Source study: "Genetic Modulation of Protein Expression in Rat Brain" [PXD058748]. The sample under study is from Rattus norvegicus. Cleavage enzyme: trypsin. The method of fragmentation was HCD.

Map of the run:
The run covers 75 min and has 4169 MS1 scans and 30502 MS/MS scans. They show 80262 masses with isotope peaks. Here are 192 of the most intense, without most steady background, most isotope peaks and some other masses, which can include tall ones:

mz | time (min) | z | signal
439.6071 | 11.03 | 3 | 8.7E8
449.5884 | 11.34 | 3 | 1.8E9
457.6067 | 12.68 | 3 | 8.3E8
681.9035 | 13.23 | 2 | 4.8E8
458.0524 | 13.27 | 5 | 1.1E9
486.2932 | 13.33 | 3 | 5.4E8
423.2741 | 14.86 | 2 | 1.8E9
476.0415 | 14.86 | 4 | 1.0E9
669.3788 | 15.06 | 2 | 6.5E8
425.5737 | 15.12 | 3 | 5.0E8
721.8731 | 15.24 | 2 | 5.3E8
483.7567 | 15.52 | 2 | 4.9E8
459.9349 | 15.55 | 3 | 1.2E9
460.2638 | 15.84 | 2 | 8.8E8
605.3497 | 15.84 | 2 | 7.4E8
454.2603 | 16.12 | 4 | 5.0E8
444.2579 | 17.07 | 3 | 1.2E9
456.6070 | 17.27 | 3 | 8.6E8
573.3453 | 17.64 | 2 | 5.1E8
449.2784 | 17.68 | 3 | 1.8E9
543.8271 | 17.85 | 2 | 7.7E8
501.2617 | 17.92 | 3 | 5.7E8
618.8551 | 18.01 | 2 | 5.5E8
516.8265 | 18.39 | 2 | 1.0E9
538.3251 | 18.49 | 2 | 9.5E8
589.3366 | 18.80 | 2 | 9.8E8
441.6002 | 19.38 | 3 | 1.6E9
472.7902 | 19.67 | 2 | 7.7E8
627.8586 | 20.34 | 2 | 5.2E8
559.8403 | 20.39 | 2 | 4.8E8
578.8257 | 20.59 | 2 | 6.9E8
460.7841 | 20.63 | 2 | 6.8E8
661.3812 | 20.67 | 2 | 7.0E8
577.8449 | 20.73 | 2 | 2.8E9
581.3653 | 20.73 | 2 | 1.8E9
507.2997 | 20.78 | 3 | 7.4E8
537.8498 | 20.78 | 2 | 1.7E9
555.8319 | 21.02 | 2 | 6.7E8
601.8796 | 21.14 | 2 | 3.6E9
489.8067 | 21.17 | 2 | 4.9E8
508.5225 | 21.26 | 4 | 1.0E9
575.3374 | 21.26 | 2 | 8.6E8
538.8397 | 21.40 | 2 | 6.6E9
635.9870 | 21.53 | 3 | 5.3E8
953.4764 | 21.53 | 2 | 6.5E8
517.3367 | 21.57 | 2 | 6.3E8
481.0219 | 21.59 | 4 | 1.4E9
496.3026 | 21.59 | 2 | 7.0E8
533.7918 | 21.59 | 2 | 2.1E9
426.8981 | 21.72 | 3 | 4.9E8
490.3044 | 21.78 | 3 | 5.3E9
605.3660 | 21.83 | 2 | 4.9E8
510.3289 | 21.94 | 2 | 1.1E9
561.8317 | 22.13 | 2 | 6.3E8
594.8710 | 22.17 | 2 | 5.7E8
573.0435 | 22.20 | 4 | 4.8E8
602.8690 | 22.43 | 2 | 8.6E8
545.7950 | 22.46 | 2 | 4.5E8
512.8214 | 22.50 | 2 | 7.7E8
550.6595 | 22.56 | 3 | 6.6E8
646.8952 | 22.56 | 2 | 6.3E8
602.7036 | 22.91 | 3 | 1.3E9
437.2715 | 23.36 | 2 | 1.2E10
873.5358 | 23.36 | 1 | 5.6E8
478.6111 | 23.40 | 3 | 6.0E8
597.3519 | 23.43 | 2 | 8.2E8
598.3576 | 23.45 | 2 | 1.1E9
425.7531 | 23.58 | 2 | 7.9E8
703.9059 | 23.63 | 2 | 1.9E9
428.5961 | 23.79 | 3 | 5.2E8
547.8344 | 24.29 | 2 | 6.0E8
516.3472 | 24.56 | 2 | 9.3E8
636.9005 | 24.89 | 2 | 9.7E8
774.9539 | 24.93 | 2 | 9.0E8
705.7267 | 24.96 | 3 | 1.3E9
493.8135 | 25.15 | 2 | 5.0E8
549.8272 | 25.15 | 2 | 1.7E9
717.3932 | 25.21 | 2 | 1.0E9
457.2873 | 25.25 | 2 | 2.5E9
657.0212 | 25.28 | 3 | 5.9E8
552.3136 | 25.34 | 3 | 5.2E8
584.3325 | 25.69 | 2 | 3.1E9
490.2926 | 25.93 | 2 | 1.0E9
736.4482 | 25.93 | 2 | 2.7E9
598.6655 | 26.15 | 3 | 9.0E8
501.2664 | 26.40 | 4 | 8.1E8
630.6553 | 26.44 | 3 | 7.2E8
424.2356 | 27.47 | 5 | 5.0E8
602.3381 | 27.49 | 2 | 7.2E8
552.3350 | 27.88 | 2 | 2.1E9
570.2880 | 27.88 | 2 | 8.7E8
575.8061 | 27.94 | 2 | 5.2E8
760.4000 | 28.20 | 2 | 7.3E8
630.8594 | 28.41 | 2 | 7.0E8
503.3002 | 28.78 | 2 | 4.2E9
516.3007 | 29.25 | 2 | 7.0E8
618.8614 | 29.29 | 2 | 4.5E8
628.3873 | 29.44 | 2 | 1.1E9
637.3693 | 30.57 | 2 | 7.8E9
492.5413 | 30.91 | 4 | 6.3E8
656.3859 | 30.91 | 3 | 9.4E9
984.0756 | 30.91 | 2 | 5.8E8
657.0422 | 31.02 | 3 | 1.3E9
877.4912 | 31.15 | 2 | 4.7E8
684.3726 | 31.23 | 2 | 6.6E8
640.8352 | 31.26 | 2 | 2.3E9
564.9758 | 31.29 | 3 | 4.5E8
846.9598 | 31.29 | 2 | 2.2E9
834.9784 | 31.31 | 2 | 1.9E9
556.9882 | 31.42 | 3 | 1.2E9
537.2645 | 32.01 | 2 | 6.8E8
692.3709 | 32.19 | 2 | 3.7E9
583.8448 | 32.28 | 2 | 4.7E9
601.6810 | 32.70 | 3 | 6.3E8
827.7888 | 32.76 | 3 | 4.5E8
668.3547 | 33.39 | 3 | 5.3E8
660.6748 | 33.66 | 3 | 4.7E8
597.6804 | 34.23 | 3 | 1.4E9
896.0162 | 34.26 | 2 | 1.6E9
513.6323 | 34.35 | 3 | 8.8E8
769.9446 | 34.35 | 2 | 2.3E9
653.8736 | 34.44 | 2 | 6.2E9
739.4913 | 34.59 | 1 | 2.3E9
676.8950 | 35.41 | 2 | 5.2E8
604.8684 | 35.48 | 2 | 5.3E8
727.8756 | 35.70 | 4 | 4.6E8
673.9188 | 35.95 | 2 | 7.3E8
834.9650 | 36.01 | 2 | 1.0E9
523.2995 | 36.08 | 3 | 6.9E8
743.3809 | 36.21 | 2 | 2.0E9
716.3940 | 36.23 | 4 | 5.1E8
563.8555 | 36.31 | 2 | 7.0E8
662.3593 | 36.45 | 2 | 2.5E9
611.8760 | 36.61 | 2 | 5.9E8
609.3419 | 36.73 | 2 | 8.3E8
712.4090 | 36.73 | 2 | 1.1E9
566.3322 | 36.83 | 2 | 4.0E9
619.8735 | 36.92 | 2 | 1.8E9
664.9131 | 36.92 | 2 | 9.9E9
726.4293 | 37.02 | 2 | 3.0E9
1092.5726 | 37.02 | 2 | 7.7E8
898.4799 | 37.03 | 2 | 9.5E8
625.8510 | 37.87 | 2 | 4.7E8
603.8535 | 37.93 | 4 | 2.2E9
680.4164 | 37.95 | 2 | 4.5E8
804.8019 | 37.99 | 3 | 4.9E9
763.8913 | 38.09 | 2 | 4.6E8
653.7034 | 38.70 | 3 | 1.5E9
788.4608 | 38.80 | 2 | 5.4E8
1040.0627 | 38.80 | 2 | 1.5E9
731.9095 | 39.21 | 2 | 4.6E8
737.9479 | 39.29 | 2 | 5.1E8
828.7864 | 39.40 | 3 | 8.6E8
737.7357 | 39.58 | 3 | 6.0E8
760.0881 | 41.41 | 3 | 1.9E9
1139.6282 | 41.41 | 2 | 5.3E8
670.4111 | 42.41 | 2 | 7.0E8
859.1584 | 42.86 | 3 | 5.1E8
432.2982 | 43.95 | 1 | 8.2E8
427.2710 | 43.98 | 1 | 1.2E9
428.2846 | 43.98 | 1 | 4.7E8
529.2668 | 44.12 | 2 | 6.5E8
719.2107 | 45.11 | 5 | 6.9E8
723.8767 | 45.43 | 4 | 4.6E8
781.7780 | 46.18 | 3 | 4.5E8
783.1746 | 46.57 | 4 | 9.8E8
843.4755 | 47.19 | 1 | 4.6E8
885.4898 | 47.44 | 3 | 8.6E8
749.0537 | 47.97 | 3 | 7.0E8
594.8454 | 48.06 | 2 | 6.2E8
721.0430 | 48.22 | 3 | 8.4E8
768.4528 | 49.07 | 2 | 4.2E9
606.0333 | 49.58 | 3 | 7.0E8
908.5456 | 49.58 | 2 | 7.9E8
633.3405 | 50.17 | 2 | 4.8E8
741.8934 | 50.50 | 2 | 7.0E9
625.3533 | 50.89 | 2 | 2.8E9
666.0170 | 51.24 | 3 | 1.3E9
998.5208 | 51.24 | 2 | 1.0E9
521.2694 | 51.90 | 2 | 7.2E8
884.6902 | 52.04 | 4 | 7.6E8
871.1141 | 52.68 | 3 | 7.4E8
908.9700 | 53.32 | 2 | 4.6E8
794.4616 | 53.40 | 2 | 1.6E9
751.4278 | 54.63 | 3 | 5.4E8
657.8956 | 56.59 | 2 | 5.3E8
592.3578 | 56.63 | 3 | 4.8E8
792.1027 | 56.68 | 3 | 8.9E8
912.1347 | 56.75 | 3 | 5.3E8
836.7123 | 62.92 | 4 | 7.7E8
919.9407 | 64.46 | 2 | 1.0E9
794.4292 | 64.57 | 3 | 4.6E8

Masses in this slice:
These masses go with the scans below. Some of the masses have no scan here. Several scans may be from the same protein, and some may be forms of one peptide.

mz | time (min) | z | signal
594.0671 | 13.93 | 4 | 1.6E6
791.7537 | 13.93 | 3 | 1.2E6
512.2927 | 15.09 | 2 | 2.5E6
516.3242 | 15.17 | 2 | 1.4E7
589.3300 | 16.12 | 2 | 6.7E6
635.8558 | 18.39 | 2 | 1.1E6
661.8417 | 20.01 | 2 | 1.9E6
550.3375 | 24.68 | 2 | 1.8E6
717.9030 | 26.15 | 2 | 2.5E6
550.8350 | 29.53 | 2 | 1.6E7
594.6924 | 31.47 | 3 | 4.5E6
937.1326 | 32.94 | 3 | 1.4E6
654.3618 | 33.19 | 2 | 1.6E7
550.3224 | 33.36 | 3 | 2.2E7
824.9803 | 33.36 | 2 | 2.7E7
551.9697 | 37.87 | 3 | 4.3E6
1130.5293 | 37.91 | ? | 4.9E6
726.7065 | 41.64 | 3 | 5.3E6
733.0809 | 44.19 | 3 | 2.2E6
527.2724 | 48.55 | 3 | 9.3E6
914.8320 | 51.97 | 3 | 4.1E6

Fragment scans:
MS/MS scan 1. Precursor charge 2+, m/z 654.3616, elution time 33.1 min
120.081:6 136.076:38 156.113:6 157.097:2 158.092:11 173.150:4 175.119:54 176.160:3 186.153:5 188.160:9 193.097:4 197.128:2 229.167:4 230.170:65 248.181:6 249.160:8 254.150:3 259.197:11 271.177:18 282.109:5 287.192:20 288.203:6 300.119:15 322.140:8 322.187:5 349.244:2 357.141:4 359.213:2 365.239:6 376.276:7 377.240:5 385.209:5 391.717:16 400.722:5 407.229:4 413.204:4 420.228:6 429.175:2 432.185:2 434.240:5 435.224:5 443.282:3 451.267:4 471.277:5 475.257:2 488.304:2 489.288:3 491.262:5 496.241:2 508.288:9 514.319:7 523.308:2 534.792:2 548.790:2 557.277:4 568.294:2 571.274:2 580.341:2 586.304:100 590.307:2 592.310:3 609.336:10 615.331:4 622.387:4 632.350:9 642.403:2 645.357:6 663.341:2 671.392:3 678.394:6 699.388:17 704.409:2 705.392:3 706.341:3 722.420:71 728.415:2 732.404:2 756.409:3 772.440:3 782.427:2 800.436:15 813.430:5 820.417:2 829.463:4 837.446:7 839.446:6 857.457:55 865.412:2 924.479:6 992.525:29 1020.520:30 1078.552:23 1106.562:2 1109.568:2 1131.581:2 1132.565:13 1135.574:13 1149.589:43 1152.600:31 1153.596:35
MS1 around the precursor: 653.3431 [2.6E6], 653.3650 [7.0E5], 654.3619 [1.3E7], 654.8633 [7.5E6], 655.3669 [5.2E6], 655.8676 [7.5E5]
Call: (+229.16)-GPSDITGYIR - 99%
From: Phosphoinositide phospholipase C (Plcl2, F1M324)
Labelled peaks: Imm-Y = 136.076, y1-NH3 = 158.092, y1 = 175.119, tag ion = 230.170, a1 = 259.197, y2-NH3 = 271.177, int PSD-H2O = 282.109, b1 = 287.192, y2 = 288.203, int PSD = 300.119, int TGY = 322.140, int PSDI = 413.204, y3-NH3 = 434.240, int ITGY = 435.224, a3 = 443.282, y3 = 451.267, b3 = 471.277, y4-NH3 = 491.262, y4 = 508.288, b4-H2O = 568.294, int PSDITG = 571.274, b4 = 586.304, y5-NH3 = 592.310, y5 = 609.336, p-H2O(2+) = 645.357, a5 = 671.392, b5 = 699.388, y6-H2O = 704.409, y6-NH3 = 705.392, y6 = 722.420, a6 = 772.440, b6-H2O = 782.427, b6 = 800.436, y7-NH3 = 820.417, a7 = 829.463, y7 = 837.446, b7-H2O = 839.446, b7 = 857.457, y8 = 924.479, a8 = 992.525, b8 = 1020.520

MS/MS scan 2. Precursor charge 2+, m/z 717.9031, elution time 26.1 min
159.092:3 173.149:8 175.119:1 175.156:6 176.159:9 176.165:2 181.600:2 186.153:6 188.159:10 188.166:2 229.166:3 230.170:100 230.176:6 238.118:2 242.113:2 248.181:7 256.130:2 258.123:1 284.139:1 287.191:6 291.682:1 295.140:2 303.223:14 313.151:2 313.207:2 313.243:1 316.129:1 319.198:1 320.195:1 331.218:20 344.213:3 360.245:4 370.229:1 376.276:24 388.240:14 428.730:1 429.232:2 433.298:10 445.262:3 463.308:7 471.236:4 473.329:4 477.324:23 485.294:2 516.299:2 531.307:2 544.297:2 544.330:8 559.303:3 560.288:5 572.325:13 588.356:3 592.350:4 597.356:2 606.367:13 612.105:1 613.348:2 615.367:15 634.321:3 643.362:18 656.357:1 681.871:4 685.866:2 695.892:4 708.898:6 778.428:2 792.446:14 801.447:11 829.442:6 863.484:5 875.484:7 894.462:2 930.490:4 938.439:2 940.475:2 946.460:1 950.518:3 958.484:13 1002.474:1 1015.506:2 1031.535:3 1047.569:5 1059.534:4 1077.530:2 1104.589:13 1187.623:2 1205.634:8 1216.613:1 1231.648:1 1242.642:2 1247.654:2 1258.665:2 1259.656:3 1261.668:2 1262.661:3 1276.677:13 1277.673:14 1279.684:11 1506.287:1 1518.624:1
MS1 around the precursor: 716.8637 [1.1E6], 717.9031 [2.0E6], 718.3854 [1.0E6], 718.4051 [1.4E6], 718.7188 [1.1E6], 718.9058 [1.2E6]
Call: (+229.16)-TGPSAWETK(+229.16) - 99%
From: Protein-L-isoaspartate (D-aspartate) O-methyltransferase domain containing 2 (Predicted), isoform CRA_b (Pcmtd2, A6KLV7)
Labelled peaks: Imm-W = 159.092, tag ion = 230.170, int PSA-H2O = 238.118, int GPS = 242.113, int PSA = 256.130, a1 = 303.223, int GPSA = 313.151, b1 = 331.218, a2 = 360.245, b2-H2O = 370.229, y1 = 376.276, b2 = 388.240, y2 = 477.324, b3 = 485.294, a4 = 544.330, b4 = 572.325, y3-H2O = 588.356, y3 = 606.367, a5 = 615.367, b5 = 643.362, p-H2O(2+) = 708.898, y4 = 792.446, a6 = 801.447, b6 = 829.442, y5 = 863.484, a7 = 930.490, b7-H2O = 940.475, y6 = 950.518, b7 = 958.484, a8 = 1031.535, y7 = 1047.569, b8 = 1059.534, y8 = 1104.589

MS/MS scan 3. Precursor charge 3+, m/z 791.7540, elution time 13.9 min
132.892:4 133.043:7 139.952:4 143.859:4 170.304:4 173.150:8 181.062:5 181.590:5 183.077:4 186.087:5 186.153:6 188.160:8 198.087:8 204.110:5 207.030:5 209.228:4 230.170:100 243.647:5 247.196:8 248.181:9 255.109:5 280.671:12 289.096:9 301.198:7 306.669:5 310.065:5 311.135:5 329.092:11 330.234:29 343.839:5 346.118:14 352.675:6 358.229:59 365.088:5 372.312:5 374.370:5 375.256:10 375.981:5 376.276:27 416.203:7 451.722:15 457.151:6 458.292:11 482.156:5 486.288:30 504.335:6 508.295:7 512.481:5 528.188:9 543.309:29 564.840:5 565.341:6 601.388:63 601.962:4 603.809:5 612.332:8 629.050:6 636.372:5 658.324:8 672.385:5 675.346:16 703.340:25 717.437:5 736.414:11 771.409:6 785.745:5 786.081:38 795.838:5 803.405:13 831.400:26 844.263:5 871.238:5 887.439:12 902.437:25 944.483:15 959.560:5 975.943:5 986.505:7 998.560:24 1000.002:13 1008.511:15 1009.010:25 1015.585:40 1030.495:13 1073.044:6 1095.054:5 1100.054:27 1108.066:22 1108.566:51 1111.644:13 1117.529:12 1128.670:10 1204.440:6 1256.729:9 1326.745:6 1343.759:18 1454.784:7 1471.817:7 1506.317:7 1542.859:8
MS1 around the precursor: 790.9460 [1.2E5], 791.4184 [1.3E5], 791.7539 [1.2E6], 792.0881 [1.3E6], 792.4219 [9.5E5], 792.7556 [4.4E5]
Call: (+229.16)-QQGC(+57.02)QAQSQLGGGSRPQK(+229.16) - 99%
From: DNA-binding protein SMUBP-2 (Ighmbp2, Q9EQN5)
Labelled peaks: Imm-C(cam) = 133.043, int QG = 186.087, tag ion = 230.170, int C(+57.02)Q = 289.096, y3(2+) = 301.198, a1 = 330.234, int QGC(+57.02) = 346.118, b1 = 358.229, y1 = 376.276, a2 = 458.292, b2 = 486.288, y2 = 504.335, y8(2+) = 508.295, b3 = 543.309, y9(2+) = 564.840, y9(2+)+i = 565.341, y3 = 601.388, y11(2+) = 672.385, a4 = 675.346, b4 = 703.340, y12(2+) = 736.414, p-H2O(3+) = 785.745, p-NH3(3+) = 786.081, a5 = 803.405, b5 = 831.400, b6 = 902.437, y16(2+) = 944.483, y8-NH3 = 998.560, y17-NH3(2+) = 1000.002, y17(2+) = 1008.511, y17(2+)+i = 1009.010, y8 = 1015.585, b7 = 1030.495, y9-NH3 = 1111.644, b8 = 1117.529, y9 = 1128.670, y10 = 1256.729, y11-NH3 = 1326.745, y11 = 1343.759, y12-NH3 = 1454.784, y12 = 1471.817, y13 = 1542.859

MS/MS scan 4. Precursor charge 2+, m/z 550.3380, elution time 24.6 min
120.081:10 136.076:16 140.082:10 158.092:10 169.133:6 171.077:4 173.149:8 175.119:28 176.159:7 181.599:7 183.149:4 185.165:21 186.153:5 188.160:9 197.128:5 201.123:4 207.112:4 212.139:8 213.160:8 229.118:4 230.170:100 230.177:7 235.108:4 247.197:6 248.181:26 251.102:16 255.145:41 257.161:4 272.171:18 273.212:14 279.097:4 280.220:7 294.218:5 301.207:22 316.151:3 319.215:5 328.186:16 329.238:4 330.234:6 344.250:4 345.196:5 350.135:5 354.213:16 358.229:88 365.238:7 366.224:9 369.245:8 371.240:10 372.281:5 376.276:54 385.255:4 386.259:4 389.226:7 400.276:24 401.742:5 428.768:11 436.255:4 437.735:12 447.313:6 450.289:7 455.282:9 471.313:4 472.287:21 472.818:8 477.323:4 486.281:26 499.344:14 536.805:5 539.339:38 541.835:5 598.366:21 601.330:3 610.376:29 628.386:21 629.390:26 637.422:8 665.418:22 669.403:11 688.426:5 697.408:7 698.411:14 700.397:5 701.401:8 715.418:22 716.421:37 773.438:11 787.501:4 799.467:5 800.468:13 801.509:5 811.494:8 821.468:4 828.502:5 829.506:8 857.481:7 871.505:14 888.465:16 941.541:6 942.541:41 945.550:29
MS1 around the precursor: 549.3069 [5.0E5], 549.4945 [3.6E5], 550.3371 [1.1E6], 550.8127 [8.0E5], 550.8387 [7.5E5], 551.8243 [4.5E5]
Call: (+229.16)-AVVESLPR - 99%
From: E3 ubiquitin-protein ligase RNF181 (Rnf181, Q6AXU4)
Labelled peaks: y1-NH3 = 158.092, y1 = 175.119, tag ion = 230.170, y2-NH3 = 255.145, y2 = 272.171, a1 = 273.212, b1 = 301.207, int VES = 316.151, int VVE = 328.186, a2 = 372.281, y3 = 385.255, b2 = 400.276, y4 = 472.287, b3 = 499.344, y5 = 601.330, b4-H2O = 610.376, b4 = 628.386, b5-H2O = 697.408, y6 = 700.397, b5 = 715.418, y7 = 799.467, b6 = 828.502

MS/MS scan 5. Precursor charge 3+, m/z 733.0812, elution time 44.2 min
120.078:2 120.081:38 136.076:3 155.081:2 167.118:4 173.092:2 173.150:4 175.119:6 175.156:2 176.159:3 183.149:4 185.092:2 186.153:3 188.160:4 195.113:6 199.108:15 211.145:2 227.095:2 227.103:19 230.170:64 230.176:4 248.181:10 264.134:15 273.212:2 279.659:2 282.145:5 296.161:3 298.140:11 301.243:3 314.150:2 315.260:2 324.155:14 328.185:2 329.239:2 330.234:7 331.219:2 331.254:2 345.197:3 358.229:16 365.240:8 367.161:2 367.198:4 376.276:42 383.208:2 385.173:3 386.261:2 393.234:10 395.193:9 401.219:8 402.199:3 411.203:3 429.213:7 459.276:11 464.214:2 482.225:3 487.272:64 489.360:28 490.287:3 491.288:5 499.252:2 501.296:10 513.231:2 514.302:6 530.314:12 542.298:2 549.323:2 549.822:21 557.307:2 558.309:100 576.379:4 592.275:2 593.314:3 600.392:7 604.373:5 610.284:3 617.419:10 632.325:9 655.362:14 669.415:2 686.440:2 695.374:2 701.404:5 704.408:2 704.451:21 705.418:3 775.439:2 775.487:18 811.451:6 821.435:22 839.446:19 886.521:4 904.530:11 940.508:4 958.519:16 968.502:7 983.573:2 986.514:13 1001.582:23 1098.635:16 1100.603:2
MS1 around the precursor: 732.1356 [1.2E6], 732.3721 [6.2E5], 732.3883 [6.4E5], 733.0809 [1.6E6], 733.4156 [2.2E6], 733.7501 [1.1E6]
Call: (+229.16)-QEAPPSFLPPEASQLK(+229.16) - 99%
From: Heterogeneous nuclear ribonucleoprotein U-like 1 (Hnrnpul1, D4A962)
Labelled peaks: Imm-F = 120.081, int PP-CO = 167.118, int LP-CO = 183.149, int PS = 185.092, int PP = 195.113, int PE-CO = 199.108, int LP = 211.145, int PE = 227.103, tag ion = 230.170, int PPS-H2O = 264.134, int PPS = 282.145, int EAP = 298.140, int PPE = 324.155, a1 = 330.234, b1 = 358.229, y1 = 376.276, int PEAS = 385.173, int EAPP = 395.193, int PPSF = 429.213, a2 = 459.276, int PPEAS = 482.225, b2 = 487.272, y2 = 489.360, y7(2+) = 501.296, int PEASQ = 513.231, a3 = 530.314, int PPSFL = 542.298, y8(2+) = 549.822, b3 = 558.309, y3-NH3 = 600.392, int PPEASQ = 610.284, y3 = 617.419, b4 = 655.362, y4-H2O = 686.440, y4 = 704.451, y5 = 775.487, a6 = 811.451, b6-H2O = 821.435, b6 = 839.446, y6-H2O = 886.521, y6 = 904.530, a7 = 958.519, b7-H2O = 968.502, y7-H2O = 983.573, b7 = 986.514, y7 = 1001.582, y8 = 1098.635

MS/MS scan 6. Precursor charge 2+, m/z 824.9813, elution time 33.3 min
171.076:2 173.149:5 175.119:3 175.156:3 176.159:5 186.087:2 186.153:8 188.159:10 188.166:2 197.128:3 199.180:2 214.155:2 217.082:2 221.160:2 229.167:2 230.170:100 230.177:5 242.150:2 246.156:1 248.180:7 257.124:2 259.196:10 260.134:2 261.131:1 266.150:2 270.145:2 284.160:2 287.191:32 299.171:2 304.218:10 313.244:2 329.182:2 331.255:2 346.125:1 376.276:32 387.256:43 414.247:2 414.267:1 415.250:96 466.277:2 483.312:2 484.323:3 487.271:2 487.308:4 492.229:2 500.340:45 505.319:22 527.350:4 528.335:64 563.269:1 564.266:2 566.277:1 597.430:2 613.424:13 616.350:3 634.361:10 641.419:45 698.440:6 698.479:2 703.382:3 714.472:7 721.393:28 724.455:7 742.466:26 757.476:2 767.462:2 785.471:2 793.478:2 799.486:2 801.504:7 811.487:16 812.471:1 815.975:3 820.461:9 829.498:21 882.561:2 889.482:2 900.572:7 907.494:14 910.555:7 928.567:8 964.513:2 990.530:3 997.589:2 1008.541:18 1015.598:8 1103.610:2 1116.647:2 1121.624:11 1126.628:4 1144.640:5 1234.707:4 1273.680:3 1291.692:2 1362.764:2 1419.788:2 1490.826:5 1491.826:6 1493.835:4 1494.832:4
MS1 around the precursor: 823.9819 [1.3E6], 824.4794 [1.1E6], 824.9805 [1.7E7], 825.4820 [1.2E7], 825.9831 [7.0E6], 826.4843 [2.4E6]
Call: (+229.16)-GQLLTSVSEEK(+229.16) - 99%
From: Proenkephalin-B (Pdyn, P06300)
Labelled peaks: int QL-CO = 214.155, int SE = 217.082, tag ion = 230.170, int QL = 242.150, a1 = 259.196, b1 = 287.191, int SEE = 346.125, y1 = 376.276, a2 = 387.256, b2 = 415.250, y2-H2O = 487.308, a3 = 500.340, y2 = 505.319, b3 = 528.335, a4 = 613.424, y3-H2O = 616.350, y3 = 634.361, b4 = 641.419, y4-H2O = 703.382, a5 = 714.472, y4 = 721.393, b5-H2O = 724.455, b5 = 742.466, a6 = 801.504, b6-H2O = 811.487, b6-NH3 = 812.471, p-H2O(2+) = 815.975, y5 = 820.461, b6 = 829.498, y6-H2O = 889.482, a7 = 900.572, y6 = 907.494, b7-H2O = 910.555, b7 = 928.567, y7-H2O = 990.530, b8-H2O = 997.589, y7 = 1008.541, b8 = 1015.598, y8-H2O = 1103.610, a9 = 1116.647, y8 = 1121.624, b9-H2O = 1126.628, b9 = 1144.640, y9 = 1234.707, b10 = 1273.680, y10 = 1362.764

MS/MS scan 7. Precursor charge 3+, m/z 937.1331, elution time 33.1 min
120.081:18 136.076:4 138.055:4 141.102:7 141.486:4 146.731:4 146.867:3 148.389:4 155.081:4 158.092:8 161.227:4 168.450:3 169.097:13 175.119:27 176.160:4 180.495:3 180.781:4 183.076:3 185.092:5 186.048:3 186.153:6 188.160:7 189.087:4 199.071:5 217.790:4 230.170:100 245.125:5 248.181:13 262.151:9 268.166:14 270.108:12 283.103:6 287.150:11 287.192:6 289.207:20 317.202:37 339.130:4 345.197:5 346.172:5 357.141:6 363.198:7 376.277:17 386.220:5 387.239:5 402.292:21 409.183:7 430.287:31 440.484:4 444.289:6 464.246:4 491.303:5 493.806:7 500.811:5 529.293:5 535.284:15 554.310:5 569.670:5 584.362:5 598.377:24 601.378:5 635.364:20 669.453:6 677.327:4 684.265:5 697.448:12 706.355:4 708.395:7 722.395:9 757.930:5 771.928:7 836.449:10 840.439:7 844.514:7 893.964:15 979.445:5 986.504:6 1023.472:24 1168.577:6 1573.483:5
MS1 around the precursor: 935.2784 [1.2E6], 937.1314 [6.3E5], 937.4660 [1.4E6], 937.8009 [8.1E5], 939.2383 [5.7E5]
Call: (+229.16)-SLPAVFRPGDSSVEDGQSSEATTSR - 99%
From: Small G protein signaling modulator 1 (Sgsm1, A0A8I6A6E1)
Labelled peaks: Imm-F = 120.081, int PA-CO = 141.102, int PG = 155.081, y1-NH3 = 158.092, int PA = 169.097, y1 = 175.119, int TS = 189.087, tag ion = 230.170, y2-NH3 = 245.125, y2 = 262.151, int PAV = 268.166, int PGD = 270.108, a1 = 289.207, b1 = 317.202, y3-NH3 = 346.172, int PGDS = 357.141, y3 = 363.198, a2 = 402.292, b2 = 430.287, y4 = 464.246, b7(2+) = 500.811, y5 = 535.284, b4 = 598.377, b10(2+) = 635.364, a5 = 669.453, b5 = 697.448, b12(2+) = 722.395, b13(2+) = 771.928, b14(2+) = 836.449, b6 = 844.514, b15(2+) = 893.964, b17(2+) = 986.504, y10 = 1023.472

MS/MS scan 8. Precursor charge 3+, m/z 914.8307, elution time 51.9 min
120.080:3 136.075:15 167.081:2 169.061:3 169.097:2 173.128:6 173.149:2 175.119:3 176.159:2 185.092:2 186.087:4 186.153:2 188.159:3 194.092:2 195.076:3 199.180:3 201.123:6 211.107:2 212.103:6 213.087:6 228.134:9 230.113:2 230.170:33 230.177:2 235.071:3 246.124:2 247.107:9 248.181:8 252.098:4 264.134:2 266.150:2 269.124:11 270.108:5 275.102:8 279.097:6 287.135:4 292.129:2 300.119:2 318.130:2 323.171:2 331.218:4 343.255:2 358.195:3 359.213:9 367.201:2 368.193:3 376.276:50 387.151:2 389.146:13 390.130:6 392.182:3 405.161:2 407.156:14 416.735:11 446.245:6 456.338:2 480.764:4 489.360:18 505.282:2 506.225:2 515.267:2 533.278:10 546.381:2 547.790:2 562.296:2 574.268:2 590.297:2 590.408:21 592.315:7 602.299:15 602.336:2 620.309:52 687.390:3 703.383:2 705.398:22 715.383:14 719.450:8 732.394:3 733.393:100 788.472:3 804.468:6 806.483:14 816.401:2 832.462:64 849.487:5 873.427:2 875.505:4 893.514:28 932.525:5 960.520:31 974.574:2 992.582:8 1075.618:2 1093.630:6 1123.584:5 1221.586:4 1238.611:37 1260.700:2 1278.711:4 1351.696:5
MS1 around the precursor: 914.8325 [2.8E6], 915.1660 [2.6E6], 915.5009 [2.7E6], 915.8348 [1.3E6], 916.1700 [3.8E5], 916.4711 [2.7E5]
Call: (+229.16)-ESSSLVQYDLIGQTVSSETIK(+229.16) - 99%
From: Gamma-aminobutyric acid receptor subunit alpha-4 (Gabra4, P28471)
Labelled peaks: Imm-Y = 136.075, int SL-CO = 173.128, int GQ = 186.087, int SL = 201.123, int QT-H2O = 212.103, int VQ = 228.134, int QT = 230.113, tag ion = 230.170, int QY-CO = 264.134, int GQT-H2O = 269.124, int YD = 279.097, int GQT = 287.135, int QY = 292.129, int SET-H2O = 300.119, int SET = 318.130, a1 = 331.218, b1 = 359.213, y1 = 376.276, int YDL = 392.182, int SSET = 405.161, int QYD = 407.156, b2 = 446.245, y2 = 489.360, a3 = 505.282, int VQYD = 506.225, b3-H2O = 515.267, b3 = 533.278, y3 = 590.408, a4 = 592.315, b4-H2O = 602.299, b4 = 620.309, y11-H2O(2+) = 687.390, a5 = 705.398, b5-H2O = 715.383, y4 = 719.450, b5 = 733.393, y5-H2O = 788.472, a6 = 804.468, y5 = 806.483, b6 = 832.462, y6-H2O = 875.505, y6 = 893.514, a7 = 932.525, b7 = 960.520, y7-H2O = 974.574, y7 = 992.582, y8-H2O = 1075.618, y8 = 1093.630, b8 = 1123.584, b9-NH3 = 1221.586, b9 = 1238.611, y10-H2O = 1260.700, y10 = 1278.711, b10 = 1351.696

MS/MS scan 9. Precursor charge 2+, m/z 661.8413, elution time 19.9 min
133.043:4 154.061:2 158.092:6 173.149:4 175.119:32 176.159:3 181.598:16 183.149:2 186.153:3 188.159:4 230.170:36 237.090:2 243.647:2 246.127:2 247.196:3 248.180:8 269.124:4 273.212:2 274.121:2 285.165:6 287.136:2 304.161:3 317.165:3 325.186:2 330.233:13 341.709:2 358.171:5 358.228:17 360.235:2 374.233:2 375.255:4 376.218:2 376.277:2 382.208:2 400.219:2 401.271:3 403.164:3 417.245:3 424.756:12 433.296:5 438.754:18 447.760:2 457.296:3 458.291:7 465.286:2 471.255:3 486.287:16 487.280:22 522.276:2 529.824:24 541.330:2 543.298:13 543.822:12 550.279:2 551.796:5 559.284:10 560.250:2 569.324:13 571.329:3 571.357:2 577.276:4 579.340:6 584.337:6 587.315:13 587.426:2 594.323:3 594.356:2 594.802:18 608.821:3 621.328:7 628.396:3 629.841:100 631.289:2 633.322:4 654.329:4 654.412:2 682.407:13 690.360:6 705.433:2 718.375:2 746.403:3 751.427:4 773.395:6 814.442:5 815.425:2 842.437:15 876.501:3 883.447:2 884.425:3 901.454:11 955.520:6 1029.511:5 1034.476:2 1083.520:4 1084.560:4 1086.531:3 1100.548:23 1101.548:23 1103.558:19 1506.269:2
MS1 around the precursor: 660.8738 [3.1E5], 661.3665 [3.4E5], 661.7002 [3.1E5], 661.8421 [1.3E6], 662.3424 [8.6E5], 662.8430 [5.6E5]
Call: (+229.16)-QQM(+15.99)LC(+57.02)LER - 99%
From: Neural proliferation differentiation and control protein 1 (Npdc1, F7EWX9)
Labelled peaks: Imm-C(cam) = 133.043, y1-NH3 = 158.092, y1 = 175.119, tag ion = 230.170, y2-NH3 = 287.136, y2 = 304.161, a1 = 330.233, b1 = 358.228, y3-NH3 = 400.219, y3 = 417.245, a2 = 458.291, b2 = 486.287, y4-NH3 = 560.250, b3-CH4SO = 569.324, y4 = 577.276, p-CH4SO(2+) = 629.841, b3 = 633.322, b4-CH4SO = 682.407, y5 = 690.360, b4 = 746.403, y6-CH4SO = 773.395, b5-CH4SO = 842.437, y7-CH4SO = 901.454, b6-CH4SO = 955.520, b7-CH4SO = 1084.560

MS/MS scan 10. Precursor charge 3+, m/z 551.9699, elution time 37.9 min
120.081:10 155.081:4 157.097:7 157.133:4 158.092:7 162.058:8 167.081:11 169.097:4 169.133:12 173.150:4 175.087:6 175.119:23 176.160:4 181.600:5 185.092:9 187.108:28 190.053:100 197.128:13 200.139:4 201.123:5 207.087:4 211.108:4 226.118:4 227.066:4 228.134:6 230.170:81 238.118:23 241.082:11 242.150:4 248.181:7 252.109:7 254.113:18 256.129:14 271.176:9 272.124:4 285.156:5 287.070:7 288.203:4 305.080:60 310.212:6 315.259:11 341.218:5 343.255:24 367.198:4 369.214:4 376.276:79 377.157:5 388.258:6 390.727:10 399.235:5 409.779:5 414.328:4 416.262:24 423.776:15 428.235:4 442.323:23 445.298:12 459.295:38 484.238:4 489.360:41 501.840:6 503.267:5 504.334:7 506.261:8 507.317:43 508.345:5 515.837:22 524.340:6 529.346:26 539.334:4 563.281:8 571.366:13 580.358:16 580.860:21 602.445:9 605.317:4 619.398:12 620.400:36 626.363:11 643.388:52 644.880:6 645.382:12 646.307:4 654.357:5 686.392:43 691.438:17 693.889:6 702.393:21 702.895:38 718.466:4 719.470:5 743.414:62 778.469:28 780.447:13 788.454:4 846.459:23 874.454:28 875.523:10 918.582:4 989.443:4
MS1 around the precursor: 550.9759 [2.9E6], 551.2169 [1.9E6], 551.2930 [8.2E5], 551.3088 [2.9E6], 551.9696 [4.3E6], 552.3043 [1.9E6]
Call: (+229.16)-LVEDGMHNLGALR - 99%
From: Vacuolar fusion protein MON1 homolog (Mon1b, A0A8I6G3S1)
Labelled peaks: y1-NH3 = 158.092, y1 = 175.119, tag ion = 230.170, int LGA = 242.150, y2-NH3 = 271.176, int NLG = 285.156, y2 = 288.203, a1 = 315.259, b1 = 343.255, y7(2+) = 390.727, y4-NH3 = 399.235, a2 = 414.328, y4 = 416.262, b2 = 442.323, b7(2+) = 506.261, y5 = 529.346, b8(2+) = 563.281, b3 = 571.366, y6-NH3 = 626.363, y6 = 643.388, b4 = 686.392, b5 = 743.414, y7 = 780.447, a6 = 846.459, b6 = 874.454

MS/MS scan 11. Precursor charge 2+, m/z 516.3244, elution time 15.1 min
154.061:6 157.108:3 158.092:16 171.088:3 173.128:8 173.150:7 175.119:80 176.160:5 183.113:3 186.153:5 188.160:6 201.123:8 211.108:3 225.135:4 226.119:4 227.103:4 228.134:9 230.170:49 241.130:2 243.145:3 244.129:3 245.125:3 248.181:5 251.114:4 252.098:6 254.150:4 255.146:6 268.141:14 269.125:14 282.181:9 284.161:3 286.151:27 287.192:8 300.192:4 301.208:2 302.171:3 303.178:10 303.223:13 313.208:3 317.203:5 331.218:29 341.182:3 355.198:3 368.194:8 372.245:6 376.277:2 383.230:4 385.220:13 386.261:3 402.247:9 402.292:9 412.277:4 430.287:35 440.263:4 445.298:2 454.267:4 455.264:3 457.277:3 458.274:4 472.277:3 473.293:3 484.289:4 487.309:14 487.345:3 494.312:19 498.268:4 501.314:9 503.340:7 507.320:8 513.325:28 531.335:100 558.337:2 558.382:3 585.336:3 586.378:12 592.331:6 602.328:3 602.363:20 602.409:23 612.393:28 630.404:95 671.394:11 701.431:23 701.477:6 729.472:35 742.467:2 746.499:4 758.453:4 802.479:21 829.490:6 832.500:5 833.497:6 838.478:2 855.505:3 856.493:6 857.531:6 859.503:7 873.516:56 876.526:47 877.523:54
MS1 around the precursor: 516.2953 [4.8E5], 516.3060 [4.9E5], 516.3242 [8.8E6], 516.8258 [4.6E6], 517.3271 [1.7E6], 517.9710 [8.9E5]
Call: (+229.16)-TVTVVQR - 99%
From: Pre-mRNA-splicing factor RBM22 (Rbm22, Q4V7D7)
Labelled peaks: y1-H2O = 157.108, y1-NH3 = 158.092, int VT-CO = 173.128, y1 = 175.119, int VT-H2O = 183.113, int VT = 201.123, int VQ = 228.134, tag ion = 230.170, int VTV-H2O = 282.181, y2-NH3 = 286.151, int VTV = 300.192, y2 = 303.178, a1 = 303.223, b1 = 331.218, y3-NH3 = 385.220, y3 = 402.247, a2 = 402.292, b2-H2O = 412.277, b2 = 430.287, y4-NH3 = 484.289, y4 = 501.314, a3 = 503.340, p-H2O(2+) = 507.320, b3-H2O = 513.325, b3 = 531.335, y5-NH3 = 585.336, y5 = 602.363, a4 = 602.409, b4-H2O = 612.393, b4 = 630.404, y6 = 701.431, a5 = 701.477, b5 = 729.472, b6 = 857.531

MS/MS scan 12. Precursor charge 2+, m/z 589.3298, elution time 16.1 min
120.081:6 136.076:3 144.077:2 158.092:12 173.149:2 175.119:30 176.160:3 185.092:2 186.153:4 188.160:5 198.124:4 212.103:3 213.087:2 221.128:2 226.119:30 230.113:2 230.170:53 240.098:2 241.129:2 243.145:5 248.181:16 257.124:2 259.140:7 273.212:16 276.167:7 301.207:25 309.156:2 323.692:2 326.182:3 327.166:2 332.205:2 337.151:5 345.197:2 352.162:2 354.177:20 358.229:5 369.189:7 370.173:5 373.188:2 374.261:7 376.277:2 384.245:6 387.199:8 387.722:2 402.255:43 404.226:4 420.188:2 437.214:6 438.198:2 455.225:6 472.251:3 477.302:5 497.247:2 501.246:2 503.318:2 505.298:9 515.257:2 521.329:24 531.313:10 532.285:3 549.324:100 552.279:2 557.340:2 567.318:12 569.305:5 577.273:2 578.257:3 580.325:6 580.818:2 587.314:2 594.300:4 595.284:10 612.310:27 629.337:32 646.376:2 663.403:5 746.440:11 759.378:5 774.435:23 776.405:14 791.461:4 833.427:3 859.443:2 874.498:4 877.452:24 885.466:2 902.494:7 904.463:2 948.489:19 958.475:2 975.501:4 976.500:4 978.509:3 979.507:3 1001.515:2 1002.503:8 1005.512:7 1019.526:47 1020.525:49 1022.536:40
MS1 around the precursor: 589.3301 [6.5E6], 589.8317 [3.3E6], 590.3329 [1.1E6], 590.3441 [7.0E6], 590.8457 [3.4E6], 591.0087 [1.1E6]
Call: (+229.16)-ATFPQQTR - 99%
From: RING-type E3 ubiquitin transferase (Dzip3, D4A1V8)
Labelled peaks: Imm-F = 120.081, y1-NH3 = 158.092, y1 = 175.119, int PQ-CO = 198.124, int QT-H2O = 212.103, int PQ = 226.119, int QT = 230.113, tag ion = 230.170, int QQ = 257.124, y2-NH3 = 259.140, a1 = 273.212, y2 = 276.167, b1 = 301.207, int PQQ = 354.177, int FPQ = 373.188, a2 = 374.261, b2-H2O = 384.245, y3-NH3 = 387.199, b2 = 402.255, y3 = 404.226, int PQQT = 455.225, int FPQQ = 501.246, y4-NH3 = 515.257, a3 = 521.329, b3-H2O = 531.313, y4 = 532.285, b3 = 549.324, p-H2O(2+) = 580.325, p-NH3(2+) = 580.818, y5-NH3 = 612.310, y5 = 629.337, b4 = 646.376, a5 = 746.440, y6-NH3 = 759.378, b5 = 774.435, y6 = 776.405, y7-H2O = 859.443, a6 = 874.498, y7 = 877.452, b6-NH3 = 885.466, b6 = 902.494

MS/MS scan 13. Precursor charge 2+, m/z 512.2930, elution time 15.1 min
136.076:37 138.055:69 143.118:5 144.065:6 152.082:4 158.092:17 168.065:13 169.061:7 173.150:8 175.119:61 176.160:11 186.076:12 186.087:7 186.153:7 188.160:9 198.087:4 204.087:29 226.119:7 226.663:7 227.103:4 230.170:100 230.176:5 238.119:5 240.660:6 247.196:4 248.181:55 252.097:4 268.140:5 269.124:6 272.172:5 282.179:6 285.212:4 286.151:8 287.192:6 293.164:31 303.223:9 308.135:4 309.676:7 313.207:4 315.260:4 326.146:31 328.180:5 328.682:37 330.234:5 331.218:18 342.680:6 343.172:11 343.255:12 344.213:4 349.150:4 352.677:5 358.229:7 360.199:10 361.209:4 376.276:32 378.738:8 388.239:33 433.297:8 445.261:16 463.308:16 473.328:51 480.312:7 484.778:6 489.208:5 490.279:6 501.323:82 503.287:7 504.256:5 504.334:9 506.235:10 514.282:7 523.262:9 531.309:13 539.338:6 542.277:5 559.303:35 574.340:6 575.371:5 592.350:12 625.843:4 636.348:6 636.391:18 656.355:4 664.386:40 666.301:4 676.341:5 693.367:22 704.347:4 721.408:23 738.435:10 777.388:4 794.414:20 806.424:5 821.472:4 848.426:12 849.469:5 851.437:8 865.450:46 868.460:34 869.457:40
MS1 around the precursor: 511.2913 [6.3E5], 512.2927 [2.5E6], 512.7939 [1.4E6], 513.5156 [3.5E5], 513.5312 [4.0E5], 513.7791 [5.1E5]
Call: (+229.16)-TGLYGQR - 99%
From: DNA-binding protein SMUBP-2 (Ighmbp2, Q9EQN5)
Labelled peaks: Imm-Y = 136.076, y1-NH3 = 158.092, y1 = 175.119, tag ion = 230.170, y2-NH3 = 286.151, a1 = 303.223, b1 = 331.218, y3-NH3 = 343.172, int YGQ = 349.150, y3 = 360.199, b2 = 388.239, a3 = 473.328, b3 = 501.323, p-H2O(2+) = 503.287, y4-NH3 = 506.235, y4 = 523.262, y5 = 636.348, a4 = 636.391, b4 = 664.386, y6-NH3 = 676.341, y6 = 693.367, b5 = 721.408, a6 = 821.472, b6 = 849.469

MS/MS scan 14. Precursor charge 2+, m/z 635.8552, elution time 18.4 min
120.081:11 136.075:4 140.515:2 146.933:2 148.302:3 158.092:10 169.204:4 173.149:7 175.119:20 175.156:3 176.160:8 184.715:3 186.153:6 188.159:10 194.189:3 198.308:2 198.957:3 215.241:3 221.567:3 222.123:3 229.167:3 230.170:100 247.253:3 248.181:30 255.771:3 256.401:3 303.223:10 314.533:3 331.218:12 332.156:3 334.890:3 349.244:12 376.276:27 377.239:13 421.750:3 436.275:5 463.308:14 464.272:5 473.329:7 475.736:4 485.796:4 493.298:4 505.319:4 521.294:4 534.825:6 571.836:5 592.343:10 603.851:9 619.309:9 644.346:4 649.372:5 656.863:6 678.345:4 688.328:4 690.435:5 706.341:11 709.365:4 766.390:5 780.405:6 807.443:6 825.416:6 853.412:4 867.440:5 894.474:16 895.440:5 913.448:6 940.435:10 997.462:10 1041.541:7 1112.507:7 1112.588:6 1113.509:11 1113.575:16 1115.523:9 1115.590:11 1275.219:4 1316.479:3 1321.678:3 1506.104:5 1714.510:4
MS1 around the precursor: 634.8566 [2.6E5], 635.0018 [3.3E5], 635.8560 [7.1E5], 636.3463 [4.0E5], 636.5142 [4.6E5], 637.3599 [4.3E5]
Call: (+229.16)-FSGTGSEK(+229.16) - 99%
From: Ig-like domain-containing protein (ENSRNOG00000069901, A0A8I6AJF8)
Labelled peaks: Imm-F = 120.081, tag ion = 230.170, a1 = 349.244, y1 = 376.276, b1 = 377.239, a2 = 436.275, b2 = 464.272, a3 = 493.298, y2 = 505.319, b3 = 521.294, y4 = 649.372, b6 = 766.390, y6 = 807.443, a7 = 867.440, y7 = 894.474, b7 = 895.440

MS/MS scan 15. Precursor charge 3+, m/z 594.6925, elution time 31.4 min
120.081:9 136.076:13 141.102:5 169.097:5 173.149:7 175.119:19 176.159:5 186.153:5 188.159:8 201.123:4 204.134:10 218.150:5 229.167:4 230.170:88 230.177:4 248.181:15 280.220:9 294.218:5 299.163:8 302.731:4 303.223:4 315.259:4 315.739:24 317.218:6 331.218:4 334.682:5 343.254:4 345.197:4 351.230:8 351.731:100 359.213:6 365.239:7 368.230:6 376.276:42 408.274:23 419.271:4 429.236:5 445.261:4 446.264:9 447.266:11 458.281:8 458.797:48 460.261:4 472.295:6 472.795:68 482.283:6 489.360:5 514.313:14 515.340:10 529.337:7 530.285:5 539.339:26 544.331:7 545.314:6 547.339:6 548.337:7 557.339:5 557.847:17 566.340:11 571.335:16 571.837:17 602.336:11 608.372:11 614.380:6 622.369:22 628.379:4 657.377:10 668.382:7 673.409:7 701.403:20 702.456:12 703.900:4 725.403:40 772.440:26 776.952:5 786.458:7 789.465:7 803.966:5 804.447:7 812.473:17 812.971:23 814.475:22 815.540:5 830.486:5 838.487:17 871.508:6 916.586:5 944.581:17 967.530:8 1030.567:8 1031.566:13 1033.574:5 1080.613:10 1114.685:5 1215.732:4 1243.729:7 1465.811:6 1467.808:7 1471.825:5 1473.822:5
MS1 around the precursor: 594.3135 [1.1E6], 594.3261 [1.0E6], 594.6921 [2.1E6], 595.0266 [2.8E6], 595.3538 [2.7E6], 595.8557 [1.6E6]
Call: (+229.16)-K(+229.16)DLEIGEYK(+229.16) - 99%
From: Cadherin-1 (Cdh1, Q9R0T4)
Labelled peaks: Imm-Y = 136.076, tag ion = 230.170, b1(2+) = 294.218, b2(2+) = 351.731, y1 = 376.276, b3(2+) = 408.274, b4(2+) = 472.795, b5(2+) = 529.337, y2 = 539.339, b6(2+) = 557.847, b7(2+) = 622.369, y3 = 668.382, b2 = 702.456, b8(2+) = 703.900, y4 = 725.403, b3 = 815.540, y5 = 838.487, a4 = 916.586, b4 = 944.581, y6 = 967.530, y7 = 1080.613, b6 = 1114.685, a7 = 1215.732, b7 = 1243.729

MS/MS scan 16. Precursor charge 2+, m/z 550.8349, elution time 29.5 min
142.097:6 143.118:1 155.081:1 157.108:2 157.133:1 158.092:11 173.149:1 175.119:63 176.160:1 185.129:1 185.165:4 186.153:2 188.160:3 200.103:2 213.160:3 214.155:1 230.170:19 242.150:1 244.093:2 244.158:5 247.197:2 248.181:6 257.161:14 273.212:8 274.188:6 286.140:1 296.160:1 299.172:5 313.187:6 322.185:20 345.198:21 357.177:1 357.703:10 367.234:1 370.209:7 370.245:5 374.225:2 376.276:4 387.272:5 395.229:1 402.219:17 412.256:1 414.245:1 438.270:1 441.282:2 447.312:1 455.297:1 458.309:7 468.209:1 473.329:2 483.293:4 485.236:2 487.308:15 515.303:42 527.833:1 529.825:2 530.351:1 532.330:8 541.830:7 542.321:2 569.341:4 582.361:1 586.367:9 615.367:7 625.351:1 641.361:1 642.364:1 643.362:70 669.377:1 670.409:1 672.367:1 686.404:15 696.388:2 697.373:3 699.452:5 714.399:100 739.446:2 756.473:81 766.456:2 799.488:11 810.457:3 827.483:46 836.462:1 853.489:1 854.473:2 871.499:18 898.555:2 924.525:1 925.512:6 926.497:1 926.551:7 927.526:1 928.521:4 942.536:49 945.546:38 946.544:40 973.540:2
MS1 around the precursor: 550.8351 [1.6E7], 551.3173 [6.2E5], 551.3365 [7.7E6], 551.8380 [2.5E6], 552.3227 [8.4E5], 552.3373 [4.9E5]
Call: (+229.16)-DGIQALVR - 99%
From: F-box and leucine-rich repeat protein 20 (Fbxl20, A0ABK0LPF2)
Labelled peaks: y1-H2O = 157.108, int AL-CO = 157.133, y1-NH3 = 158.092, y1 = 175.119, int AL = 185.129, int LV-CO = 185.165, int QA = 200.103, int LV = 213.160, int IQ-CO = 214.155, tag ion = 230.170, int IQ = 242.150, y2-NH3 = 257.161, y2 = 274.188, int GIQ = 299.172, int IQA = 313.187, b1 = 345.198, int GIQA = 370.209, y3-NH3 = 370.245, a2 = 374.225, y3 = 387.272, b2 = 402.219, int QALV = 412.256, y4-NH3 = 441.282, y4 = 458.309, a3 = 487.308, b3 = 515.303, p-H2O(2+) = 541.830, p-NH3(2+) = 542.321, y5-NH3 = 569.341, y5 = 586.367, a4 = 615.367, b4-H2O = 625.351, b4 = 643.362, a5 = 686.404, b5-H2O = 696.388, b5-NH3 = 697.373, y6 = 699.452, b5 = 714.399, y7-NH3 = 739.446, y7 = 756.473, a6 = 799.488, b6-NH3 = 810.457, b6 = 827.483, a7 = 898.555, b7 = 926.551

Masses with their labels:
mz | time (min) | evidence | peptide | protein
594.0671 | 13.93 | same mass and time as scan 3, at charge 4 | (+229.16)-QQGC(+57.02)QAQSQLGGGSRPQK(+229.16) | Ighmbp2
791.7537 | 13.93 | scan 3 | (+229.16)-QQGC(+57.02)QAQSQLGGGSRPQK(+229.16) | Ighmbp2
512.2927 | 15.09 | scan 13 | (+229.16)-TGLYGQR | Ighmbp2
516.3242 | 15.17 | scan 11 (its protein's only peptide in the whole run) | (+229.16)-TVTVVQR | Rbm22 (rests on one peptide)
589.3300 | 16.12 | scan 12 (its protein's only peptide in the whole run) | (+229.16)-ATFPQQTR | Dzip3 (rests on one peptide)
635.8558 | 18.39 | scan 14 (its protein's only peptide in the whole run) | (+229.16)-FSGTGSEK(+229.16) | Ig-like domain-containing protein (A0A8I6AJF8) (rests on one peptide)
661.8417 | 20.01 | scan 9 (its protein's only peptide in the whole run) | (+229.16)-QQM(+15.99)LC(+57.02)LER | Npdc1 (rests on one peptide)
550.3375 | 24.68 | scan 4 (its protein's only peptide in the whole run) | (+229.16)-AVVESLPR | Rnf181 (rests on one peptide)
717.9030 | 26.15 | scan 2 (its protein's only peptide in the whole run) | (+229.16)-TGPSAWETK(+229.16) | Pcmtd2 (rests on one peptide)
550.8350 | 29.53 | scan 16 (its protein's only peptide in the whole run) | (+229.16)-DGIQALVR | Fbxl20 (rests on one peptide)
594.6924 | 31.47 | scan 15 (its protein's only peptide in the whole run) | (+229.16)-K(+229.16)DLEIGEYK(+229.16) | Cdh1 (rests on one peptide)
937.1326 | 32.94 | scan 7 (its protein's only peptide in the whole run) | (+229.16)-SLPAVFRPGDSSVEDGQSSEATTSR | Sgsm1 (rests on one peptide)
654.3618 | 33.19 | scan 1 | (+229.16)-GPSDITGYIR | Plcl2
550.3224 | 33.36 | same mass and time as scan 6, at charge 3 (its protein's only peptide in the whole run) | (+229.16)-GQLLTSVSEEK(+229.16) | Pdyn (rests on one peptide)
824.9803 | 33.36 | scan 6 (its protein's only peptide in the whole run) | (+229.16)-GQLLTSVSEEK(+229.16) | Pdyn (rests on one peptide)
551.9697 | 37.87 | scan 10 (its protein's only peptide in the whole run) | (+229.16)-LVEDGMHNLGALR | Mon1b (rests on one peptide)
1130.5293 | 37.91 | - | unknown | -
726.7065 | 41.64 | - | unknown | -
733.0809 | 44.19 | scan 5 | (+229.16)-QEAPPSFLPPEASQLK(+229.16) | Hnrnpul1
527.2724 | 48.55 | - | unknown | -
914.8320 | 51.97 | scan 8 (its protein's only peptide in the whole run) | (+229.16)-ESSSLVQYDLIGQTVSSETIK(+229.16) | Gabra4 (rests on one peptide)

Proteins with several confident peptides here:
- Scans 3 and 13: 2 peptides of DNA-binding protein SMUBP-2 (Ighmbp2, Q9EQN5). These scans cover residues 57-63 and 836-853 of its 988 residues.